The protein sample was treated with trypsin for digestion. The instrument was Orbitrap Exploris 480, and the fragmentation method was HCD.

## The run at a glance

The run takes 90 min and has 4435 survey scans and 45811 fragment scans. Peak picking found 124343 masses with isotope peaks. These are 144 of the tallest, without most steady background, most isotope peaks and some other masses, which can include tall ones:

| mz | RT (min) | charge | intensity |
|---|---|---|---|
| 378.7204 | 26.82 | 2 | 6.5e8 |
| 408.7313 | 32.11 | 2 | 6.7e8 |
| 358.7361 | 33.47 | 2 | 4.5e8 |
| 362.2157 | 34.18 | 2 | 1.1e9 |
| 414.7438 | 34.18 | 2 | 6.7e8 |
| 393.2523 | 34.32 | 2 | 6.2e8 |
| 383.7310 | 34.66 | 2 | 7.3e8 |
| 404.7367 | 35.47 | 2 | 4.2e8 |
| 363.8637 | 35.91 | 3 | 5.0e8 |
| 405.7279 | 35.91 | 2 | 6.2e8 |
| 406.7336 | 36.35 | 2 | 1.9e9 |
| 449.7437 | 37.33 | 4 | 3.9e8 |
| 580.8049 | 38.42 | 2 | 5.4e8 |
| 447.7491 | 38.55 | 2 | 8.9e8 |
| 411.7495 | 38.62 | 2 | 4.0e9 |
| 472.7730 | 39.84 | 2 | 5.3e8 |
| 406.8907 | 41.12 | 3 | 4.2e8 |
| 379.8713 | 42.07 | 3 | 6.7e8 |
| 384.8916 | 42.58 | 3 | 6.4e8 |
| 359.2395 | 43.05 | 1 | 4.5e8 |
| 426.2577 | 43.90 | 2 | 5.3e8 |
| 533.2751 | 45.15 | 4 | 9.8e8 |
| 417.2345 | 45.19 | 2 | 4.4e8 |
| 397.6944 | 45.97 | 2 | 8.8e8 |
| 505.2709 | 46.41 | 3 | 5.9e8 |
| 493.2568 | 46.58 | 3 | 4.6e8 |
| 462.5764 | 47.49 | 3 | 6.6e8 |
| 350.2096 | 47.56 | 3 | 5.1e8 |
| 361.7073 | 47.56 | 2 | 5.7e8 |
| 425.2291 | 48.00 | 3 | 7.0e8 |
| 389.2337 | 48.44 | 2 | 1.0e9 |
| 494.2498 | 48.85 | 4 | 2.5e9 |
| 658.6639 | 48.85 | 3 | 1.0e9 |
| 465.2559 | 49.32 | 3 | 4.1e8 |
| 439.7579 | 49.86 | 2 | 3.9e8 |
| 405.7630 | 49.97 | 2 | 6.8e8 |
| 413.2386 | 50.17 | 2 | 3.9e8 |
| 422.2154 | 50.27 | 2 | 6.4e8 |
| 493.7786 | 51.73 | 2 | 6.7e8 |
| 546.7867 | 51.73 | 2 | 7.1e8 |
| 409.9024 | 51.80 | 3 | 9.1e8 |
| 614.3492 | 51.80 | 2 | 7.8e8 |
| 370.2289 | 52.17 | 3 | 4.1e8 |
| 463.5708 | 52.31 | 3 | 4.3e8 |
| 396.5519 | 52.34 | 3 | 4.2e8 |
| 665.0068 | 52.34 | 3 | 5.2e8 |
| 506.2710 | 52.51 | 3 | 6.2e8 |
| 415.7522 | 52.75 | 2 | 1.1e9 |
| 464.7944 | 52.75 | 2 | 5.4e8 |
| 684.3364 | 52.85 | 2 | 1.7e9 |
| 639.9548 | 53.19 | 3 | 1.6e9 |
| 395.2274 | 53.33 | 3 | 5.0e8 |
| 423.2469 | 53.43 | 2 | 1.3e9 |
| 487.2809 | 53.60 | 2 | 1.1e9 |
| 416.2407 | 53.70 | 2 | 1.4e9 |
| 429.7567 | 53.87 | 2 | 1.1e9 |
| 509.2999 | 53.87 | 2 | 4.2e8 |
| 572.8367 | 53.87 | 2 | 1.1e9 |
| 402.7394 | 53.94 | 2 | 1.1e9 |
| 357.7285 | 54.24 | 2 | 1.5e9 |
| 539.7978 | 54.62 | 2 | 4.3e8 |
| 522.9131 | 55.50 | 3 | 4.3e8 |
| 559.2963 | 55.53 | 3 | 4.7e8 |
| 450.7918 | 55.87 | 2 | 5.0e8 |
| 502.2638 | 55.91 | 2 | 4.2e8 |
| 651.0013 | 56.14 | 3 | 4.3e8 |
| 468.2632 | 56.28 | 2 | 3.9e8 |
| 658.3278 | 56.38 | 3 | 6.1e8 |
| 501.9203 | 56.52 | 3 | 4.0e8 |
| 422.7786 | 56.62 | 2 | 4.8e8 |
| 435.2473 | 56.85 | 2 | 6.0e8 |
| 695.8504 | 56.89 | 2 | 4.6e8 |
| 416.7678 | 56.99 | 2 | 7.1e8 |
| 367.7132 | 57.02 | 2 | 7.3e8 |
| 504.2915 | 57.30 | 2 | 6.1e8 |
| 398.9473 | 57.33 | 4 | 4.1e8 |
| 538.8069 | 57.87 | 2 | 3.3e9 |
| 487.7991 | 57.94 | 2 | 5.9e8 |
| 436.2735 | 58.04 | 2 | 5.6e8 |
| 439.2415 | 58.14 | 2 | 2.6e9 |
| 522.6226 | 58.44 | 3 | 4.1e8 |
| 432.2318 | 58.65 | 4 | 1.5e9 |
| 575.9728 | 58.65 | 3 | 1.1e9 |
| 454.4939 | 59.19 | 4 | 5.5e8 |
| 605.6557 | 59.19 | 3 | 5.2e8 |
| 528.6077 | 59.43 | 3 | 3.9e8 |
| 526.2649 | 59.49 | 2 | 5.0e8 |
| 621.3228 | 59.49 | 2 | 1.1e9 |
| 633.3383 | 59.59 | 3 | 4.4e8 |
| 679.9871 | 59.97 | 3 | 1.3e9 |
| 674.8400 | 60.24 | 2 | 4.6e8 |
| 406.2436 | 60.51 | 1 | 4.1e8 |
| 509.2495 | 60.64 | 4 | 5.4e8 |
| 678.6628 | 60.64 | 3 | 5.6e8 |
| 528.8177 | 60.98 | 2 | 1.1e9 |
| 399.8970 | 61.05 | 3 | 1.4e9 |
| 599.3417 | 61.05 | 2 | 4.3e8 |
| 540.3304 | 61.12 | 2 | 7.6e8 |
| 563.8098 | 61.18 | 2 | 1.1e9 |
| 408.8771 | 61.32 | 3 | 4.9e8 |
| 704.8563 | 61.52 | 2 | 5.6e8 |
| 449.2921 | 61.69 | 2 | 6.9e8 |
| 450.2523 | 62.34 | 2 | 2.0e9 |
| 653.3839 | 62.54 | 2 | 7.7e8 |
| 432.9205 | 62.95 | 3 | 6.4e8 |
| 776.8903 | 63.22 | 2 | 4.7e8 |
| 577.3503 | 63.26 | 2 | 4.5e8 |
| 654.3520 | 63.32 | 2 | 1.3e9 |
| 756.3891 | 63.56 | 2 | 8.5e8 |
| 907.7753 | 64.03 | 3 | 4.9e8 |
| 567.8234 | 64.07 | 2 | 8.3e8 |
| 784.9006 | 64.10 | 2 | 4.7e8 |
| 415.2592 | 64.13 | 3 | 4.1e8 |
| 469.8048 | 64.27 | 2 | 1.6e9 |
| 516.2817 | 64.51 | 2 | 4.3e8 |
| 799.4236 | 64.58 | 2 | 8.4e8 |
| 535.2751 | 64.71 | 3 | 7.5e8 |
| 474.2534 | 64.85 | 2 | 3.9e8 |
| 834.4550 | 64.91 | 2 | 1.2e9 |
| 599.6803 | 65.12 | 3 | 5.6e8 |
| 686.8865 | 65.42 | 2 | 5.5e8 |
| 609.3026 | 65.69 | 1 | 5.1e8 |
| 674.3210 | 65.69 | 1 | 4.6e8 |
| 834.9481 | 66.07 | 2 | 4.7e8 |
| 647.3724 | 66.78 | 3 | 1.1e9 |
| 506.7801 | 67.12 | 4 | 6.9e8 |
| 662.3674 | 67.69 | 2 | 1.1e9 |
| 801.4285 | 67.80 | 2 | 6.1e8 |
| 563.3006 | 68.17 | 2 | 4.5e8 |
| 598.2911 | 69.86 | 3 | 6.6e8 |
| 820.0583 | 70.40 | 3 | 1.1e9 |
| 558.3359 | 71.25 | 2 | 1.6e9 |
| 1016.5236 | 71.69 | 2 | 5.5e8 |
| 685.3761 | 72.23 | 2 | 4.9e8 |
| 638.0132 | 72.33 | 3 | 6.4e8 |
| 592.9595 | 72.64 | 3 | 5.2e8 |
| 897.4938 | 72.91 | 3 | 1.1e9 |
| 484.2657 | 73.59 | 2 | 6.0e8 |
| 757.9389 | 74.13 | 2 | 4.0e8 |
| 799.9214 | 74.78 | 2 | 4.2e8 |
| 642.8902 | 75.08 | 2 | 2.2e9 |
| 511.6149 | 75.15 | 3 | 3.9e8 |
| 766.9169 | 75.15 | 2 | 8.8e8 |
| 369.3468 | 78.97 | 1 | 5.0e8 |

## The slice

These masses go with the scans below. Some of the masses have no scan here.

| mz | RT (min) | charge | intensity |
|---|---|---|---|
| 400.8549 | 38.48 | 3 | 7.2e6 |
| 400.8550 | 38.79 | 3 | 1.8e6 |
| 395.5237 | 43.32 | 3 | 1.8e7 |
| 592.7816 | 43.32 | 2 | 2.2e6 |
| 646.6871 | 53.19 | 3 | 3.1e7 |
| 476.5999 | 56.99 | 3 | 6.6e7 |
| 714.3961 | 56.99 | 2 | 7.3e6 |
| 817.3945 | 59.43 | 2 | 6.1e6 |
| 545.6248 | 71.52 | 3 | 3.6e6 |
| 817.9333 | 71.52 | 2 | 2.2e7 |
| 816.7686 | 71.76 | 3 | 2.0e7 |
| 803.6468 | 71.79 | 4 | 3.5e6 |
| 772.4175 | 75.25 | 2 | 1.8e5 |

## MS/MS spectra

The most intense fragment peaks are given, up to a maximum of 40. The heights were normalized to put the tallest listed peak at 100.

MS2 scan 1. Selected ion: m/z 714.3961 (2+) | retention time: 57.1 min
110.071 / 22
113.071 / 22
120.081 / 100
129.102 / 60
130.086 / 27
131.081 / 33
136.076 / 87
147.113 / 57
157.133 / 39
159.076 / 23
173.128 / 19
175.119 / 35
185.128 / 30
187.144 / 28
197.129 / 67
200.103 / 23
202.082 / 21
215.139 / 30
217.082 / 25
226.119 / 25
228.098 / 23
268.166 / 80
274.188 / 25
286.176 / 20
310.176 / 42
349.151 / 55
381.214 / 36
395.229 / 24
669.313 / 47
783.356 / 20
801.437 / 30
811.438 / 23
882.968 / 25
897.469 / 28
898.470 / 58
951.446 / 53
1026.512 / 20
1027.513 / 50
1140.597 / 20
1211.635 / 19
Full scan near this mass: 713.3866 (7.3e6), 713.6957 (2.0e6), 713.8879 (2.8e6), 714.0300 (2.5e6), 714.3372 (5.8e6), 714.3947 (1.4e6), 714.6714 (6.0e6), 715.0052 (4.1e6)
Matches:
- AQLDDAVALVEKR (toss-up, 55%)
- other (toss-up, 45%)
Fragment ions:
175.119  y1
200.103  b2
897.469  b9

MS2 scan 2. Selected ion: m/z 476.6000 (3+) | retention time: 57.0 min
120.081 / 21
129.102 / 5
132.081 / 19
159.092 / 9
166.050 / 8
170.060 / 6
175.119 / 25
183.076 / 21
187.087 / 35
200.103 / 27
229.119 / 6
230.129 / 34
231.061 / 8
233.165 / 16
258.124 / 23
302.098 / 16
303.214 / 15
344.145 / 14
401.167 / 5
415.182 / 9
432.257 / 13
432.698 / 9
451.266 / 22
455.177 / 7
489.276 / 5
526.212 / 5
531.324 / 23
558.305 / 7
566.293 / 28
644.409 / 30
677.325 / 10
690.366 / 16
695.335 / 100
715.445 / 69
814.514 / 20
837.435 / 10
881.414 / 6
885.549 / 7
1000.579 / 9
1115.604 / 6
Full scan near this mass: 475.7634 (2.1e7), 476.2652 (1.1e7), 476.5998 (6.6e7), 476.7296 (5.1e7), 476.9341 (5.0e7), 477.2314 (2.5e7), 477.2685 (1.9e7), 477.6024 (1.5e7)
Matches:
- AQLDDAVALVEKR (near certain, 99%)
Fragment ions:
175.119  y1
183.076  b2-NH3
200.103  b2
229.119  internal-LD
231.061  internal-DD
302.098  internal-DDA
303.214  y2
344.145  internal-LDD
401.167  internal-DDAV
415.182  internal-LDDA
432.257  y3
526.212  b5-NH3
531.324  y4
558.305  y10++
644.409  y5
695.335  b7-H2O
715.445  y6
814.514  y7
885.549  y8
1000.579  y9
1115.604  y10

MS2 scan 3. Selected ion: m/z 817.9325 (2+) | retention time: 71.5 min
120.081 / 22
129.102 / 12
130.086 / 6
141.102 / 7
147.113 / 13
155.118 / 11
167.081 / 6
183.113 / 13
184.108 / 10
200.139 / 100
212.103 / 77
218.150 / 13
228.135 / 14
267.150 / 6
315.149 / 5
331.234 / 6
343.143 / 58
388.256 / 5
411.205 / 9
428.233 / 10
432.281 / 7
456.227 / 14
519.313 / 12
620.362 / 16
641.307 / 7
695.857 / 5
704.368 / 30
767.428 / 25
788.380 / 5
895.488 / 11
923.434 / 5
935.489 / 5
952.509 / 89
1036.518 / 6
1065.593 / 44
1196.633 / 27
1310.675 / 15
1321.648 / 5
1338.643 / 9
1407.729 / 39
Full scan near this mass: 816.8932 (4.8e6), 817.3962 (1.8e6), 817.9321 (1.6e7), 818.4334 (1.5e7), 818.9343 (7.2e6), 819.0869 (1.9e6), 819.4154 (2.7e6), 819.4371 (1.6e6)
Matches:
- NIPNMLGQFTSTLAK (near certain, 99%)
Fragment ions:
120.081  immonium F
129.102  y1-H2O
130.086  y1-NH3
147.113  y1
184.108  internal-PN-CO
200.139  a2
212.103  internal-PN
218.150  y2
228.135  b2
331.234  y3
343.143  internal-PNM
432.281  y4
456.227  internal-IPNM
519.313  y5
620.362  y6
641.307  internal-PNMLGQ
695.857  y13-NH3++
704.368  y13++
767.428  y7
895.488  y8
935.489  y9-NH3
952.509  y9
1065.593  y10
1196.633  y11
1310.675  y12
1407.729  y13

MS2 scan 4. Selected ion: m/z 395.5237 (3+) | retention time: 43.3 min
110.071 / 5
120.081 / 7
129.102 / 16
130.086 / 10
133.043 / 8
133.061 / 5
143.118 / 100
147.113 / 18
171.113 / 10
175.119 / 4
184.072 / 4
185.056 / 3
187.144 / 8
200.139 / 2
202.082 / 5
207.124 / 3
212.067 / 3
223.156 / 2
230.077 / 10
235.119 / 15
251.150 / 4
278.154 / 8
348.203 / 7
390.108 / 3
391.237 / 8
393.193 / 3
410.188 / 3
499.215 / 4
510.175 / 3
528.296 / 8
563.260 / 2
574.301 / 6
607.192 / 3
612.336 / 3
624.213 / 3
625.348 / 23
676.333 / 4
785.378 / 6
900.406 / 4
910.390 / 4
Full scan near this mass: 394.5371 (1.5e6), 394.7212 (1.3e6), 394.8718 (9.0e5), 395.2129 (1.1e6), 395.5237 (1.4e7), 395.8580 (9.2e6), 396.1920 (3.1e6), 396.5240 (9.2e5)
Matches:
- GINDC[Carbamidomethyl]PHIMK (near certain, 99%)
Fragment ions:
110.071  immonium H
129.102  y1-H2O
130.086  y1-NH3
133.043  immonium C(cam)
143.118  a2
147.113  y1
171.113  b2
202.082  internal-ND-CO
207.124  internal-PH-CO
223.156  internal-HI-CO
230.077  internal-ND
235.119  internal-PH
251.150  internal-HI
278.154  y2
348.203  internal-PHI
390.108  internal-NDC[Carbamidomethyl]
391.237  y3
393.193  y6++
499.215  y8-NH3++
510.175  internal-DC[Carbamidomethyl]PH
528.296  y4
625.348  y5
785.378  y6
900.406  y7

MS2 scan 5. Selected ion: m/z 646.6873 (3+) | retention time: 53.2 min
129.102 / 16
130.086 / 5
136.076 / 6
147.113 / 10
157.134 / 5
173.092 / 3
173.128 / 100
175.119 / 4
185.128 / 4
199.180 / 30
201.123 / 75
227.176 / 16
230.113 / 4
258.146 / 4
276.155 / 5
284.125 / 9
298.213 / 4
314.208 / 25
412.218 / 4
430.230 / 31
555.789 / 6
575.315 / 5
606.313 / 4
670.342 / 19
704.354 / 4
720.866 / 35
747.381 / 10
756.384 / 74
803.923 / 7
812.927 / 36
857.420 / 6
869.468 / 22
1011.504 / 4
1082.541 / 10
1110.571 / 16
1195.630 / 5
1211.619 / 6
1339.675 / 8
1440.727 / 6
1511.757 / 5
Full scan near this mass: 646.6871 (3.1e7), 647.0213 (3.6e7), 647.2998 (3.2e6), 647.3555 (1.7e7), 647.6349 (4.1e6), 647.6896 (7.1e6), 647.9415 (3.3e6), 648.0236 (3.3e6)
Matches:
- TVIIATGATPRPIGC[Carbamidomethyl]PGEK (near certain, 99%)
Fragment ions:
129.102  y1-H2O
130.086  y1-NH3
147.113  y1
157.134  internal-IA-CO
173.092  internal-AT
173.128  a2
185.128  internal-IA
199.180  internal-II-CO
201.123  b2
227.176  internal-II
230.113  internal-ATG
258.146  y2-H2O
276.155  y2
284.125  internal-PGE
298.213  internal-IIA
314.208  b3
412.218  y4-H2O
430.230  y4
555.789  y10++
606.313  y11++
670.342  y13++
720.866  y14++
747.381  y15-H2O++
756.384  y15++
803.923  y16-H2O++
812.927  y16++
857.420  y8
869.468  y17++
1110.571  y10
1211.619  y11
1339.675  y13
1440.727  y14
1511.757  y15

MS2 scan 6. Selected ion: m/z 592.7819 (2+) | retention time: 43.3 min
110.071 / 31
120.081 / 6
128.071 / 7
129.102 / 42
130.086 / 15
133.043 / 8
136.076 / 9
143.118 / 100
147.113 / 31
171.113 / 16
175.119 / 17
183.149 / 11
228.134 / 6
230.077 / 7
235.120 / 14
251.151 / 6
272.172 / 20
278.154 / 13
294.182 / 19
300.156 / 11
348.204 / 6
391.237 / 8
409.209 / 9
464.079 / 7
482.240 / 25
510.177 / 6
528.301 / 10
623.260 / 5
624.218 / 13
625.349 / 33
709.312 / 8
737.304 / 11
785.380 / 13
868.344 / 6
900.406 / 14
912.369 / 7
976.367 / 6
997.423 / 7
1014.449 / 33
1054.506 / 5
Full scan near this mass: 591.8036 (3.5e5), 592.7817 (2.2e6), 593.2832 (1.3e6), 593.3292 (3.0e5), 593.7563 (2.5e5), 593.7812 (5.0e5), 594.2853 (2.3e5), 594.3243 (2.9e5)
Same neutral mass as scan 4, at another charge and at about the same time. Shared peaks include that scan's b2, y1, y2, y3, y4, y5, y6 and y7.
Matches:
- GINDC[Carbamidomethyl]PHIMK (near certain, 99%)
Fragment ions:
110.071  immonium H
129.102  y1-H2O
130.086  y1-NH3
133.043  immonium C(cam)
143.118  a2
147.113  y1
171.113  b2
228.134  internal-IN
230.077  internal-ND
235.120  internal-PH
251.151  internal-HI
278.154  y2
348.204  internal-PHI
391.237  y3
510.177  internal-DC[Carbamidomethyl]PH
528.301  y4
625.349  y5
785.380  y6
900.406  y7
997.423  y8-NH3
1014.449  y8

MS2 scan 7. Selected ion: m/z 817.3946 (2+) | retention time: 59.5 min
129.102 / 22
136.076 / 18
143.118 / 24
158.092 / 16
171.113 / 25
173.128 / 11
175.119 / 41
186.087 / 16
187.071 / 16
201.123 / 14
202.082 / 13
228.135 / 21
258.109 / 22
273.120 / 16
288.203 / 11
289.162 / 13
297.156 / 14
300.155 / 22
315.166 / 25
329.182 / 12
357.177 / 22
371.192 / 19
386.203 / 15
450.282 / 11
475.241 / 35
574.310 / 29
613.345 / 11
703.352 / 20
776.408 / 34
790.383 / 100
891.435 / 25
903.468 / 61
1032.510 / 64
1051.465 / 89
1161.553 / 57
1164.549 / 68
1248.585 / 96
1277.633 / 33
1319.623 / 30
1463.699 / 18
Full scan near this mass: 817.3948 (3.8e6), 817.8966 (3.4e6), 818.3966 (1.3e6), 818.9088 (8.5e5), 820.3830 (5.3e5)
Matches:
- LSNASEEISEVWNR (near certain, 99%)
Fragment ions:
158.092  y1-NH3
173.128  a2
175.119  y1
186.087  internal-NA
201.123  b2
202.082  internal-SN
273.120  internal-SNA
289.162  y2
297.156  b3-H2O
315.166  b3
386.203  b4
475.241  y3
574.310  y4
703.352  y5
790.383  y6
903.468  y7
1032.510  y8
1161.553  y9
1248.585  y10
1319.623  y11

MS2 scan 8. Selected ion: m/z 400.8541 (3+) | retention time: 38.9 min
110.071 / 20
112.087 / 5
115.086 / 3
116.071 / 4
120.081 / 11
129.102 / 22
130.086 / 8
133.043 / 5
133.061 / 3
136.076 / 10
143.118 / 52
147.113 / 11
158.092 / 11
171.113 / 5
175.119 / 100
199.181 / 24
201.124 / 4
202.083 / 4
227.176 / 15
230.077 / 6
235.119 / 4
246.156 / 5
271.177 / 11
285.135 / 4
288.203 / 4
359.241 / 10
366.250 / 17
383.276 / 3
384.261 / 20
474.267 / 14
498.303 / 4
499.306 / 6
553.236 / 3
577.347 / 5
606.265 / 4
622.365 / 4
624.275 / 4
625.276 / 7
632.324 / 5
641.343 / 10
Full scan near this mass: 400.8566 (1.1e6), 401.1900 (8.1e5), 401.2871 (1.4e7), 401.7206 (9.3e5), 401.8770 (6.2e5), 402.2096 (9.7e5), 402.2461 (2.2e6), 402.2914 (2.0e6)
Relative to scan 4, the neutral mass is about 15.99 Da heavier. The peaks in common include scan 4's b2 and y1. Shifted by that mass: that scan's y5 to 641.343.
Matches:
- GINDC[Carbamidomethyl]PHIM[Oxidation]K (very likely, 90%)
Fragment ions:
110.071  immonium H
129.102  y1-H2O
130.086  y1-NH3
133.043  immonium C(cam)
143.118  a2
147.113  y1
171.113  b2
577.347  y5-CH4SO
641.343  y5
Probably co-isolated: AGHTEGAVDLAR (3+), giving y1 175.119, y2 246.156, y3 359.241, y4 474.267, b6 553.236, b7 624.275

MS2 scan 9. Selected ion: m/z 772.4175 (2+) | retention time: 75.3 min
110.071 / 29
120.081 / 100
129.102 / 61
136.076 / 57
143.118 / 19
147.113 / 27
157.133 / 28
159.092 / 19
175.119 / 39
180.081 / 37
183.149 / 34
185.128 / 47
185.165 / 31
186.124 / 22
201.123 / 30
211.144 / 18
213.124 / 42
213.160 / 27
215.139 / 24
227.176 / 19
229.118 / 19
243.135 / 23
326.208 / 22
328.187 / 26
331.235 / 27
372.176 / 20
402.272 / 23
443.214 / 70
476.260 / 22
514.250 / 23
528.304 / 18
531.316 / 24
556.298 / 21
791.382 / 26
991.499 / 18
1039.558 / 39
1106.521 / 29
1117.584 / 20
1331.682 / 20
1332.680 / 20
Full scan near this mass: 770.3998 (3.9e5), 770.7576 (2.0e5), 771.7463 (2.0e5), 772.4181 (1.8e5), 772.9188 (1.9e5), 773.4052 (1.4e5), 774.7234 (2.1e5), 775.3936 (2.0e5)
Matches:
- LVDVADNWLMLVR (toss-up, 50%)
- other (toss-up, 50%)
Fragment ions:
159.092  immonium W
175.119  y1
185.165  a2
213.160  b2
328.187  b3
1117.584  y9
1331.682  y11
1332.680  y11 iso1

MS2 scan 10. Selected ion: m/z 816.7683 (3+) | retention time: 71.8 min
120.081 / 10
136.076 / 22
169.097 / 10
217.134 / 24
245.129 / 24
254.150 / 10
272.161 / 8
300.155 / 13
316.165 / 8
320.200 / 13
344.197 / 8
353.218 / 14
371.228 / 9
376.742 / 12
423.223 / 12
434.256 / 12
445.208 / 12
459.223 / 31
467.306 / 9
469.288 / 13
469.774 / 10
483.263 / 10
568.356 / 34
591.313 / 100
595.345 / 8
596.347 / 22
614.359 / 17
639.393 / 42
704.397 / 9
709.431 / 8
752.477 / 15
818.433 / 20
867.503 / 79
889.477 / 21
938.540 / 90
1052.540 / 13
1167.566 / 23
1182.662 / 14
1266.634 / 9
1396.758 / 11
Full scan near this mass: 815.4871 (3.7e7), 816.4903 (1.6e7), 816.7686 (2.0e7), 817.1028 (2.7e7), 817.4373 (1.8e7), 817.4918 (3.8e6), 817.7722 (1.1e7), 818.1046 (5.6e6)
Matches:
- RAAGIVAIDAPFVDYANIPAFEK (near certain, 99%)
Fragment ions:
120.081  immonium F
136.076  immonium Y
169.097  internal-AP
217.134  internal-PF-CO
245.129  internal-PF
300.155  internal-AID
316.165  internal-APF
320.200  b7++
344.197  internal-PFV
376.742  b8++
423.223  y3
434.256  b9++
445.208  internal-PAFE
459.223  internal-PFVD
469.288  b5
469.774  b10++
568.356  b6
591.313  y5
639.393  b7
704.397  y6
752.477  b8
818.433  y7
867.503  b9
889.477  y8
938.540  b10
1052.540  y9
1167.566  y10
1182.662  b12
1266.634  y11
1396.758  b14

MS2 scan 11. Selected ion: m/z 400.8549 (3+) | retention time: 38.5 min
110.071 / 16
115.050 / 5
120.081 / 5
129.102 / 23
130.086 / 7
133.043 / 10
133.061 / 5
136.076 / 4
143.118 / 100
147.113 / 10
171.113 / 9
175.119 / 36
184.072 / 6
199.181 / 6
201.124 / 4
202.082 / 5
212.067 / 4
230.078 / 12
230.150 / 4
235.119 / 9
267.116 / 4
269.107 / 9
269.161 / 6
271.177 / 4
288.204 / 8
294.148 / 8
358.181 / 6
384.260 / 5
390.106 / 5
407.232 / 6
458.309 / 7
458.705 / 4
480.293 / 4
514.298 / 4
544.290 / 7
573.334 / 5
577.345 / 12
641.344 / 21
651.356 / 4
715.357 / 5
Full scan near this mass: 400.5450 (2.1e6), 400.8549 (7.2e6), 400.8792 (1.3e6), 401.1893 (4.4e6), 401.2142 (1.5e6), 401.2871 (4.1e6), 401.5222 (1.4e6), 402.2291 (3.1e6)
Same precursor as scan 8 and at about the same time. Recurring here: scan 8's b2, y1 and y5.
Matches:
- GINDC[Carbamidomethyl]PHIM[Oxidation]K (near certain, 99%)
Fragment ions:
110.071  immonium H
129.102  y1-H2O
130.086  y1-NH3
133.043  immonium C(cam)
143.118  a2
147.113  y1
171.113  b2
202.082  internal-ND-CO
230.078  internal-ND
230.150  y2-CH4SO
235.119  internal-PH
294.148  y2
390.106  internal-NDC[Carbamidomethyl]
407.232  y3
458.705  y7++
480.293  y4-CH4SO
544.290  y4
577.345  y5-CH4SO
641.344  y5

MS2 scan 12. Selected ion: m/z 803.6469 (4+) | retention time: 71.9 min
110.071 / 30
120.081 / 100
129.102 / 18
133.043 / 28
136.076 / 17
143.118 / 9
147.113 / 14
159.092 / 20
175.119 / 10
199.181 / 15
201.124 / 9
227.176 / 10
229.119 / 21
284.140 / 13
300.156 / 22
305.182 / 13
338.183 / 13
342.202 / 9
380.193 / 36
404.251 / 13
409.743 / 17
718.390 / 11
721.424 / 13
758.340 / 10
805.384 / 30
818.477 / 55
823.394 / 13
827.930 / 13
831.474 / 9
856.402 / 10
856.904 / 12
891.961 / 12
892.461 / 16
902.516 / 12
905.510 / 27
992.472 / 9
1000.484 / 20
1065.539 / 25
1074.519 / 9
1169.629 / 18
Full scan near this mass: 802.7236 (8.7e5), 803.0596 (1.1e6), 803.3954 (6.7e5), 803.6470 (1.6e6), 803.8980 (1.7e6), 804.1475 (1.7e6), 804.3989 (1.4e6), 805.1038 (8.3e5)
Matches:
- ELHPLQLAWMIHGGAQC[Carbamidomethyl]GFC[Carbamidomethyl]SPGFIVSAK (near certain, 99%)
Fragment ions:
110.071  immonium H
120.081  immonium F
129.102  y1-H2O
133.043  immonium C(cam)
147.113  y1
159.092  immonium W
201.124  y2-NH3
305.182  y3
380.193  b3
404.251  y4
409.743  y8++
718.390  b6
721.424  y7
818.477  y8
827.930  b15++
831.474  b7
891.961  b16++
892.461  b16++ iso1
902.516  b8
905.510  y9
1000.484  b18++
1065.539  y10

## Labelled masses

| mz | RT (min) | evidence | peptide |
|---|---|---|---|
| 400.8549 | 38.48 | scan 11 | GINDC[Carbamidomethyl]PHIM[Oxidation]K |
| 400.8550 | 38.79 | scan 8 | GINDC[Carbamidomethyl]PHIM[Oxidation]K |
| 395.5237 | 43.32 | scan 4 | GINDC[Carbamidomethyl]PHIMK |
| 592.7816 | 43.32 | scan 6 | GINDC[Carbamidomethyl]PHIMK |
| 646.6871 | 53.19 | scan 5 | TVIIATGATPRPIGC[Carbamidomethyl]PGEK |
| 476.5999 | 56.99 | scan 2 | AQLDDAVALVEKR |
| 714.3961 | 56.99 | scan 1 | AQLDDAVALVEKR (uncertain) |
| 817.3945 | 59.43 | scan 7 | LSNASEEISEVWNR |
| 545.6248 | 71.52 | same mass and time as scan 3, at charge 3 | NIPNMLGQFTSTLAK |
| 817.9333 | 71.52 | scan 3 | NIPNMLGQFTSTLAK |
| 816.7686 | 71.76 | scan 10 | RAAGIVAIDAPFVDYANIPAFEK |
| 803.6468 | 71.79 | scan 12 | ELHPLQLAWMIHGGAQC[Carbamidomethyl]GFC[Carbamidomethyl]SPGFIVSAK |
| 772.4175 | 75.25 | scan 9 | LVDVADNWLMLVR (only a guess) |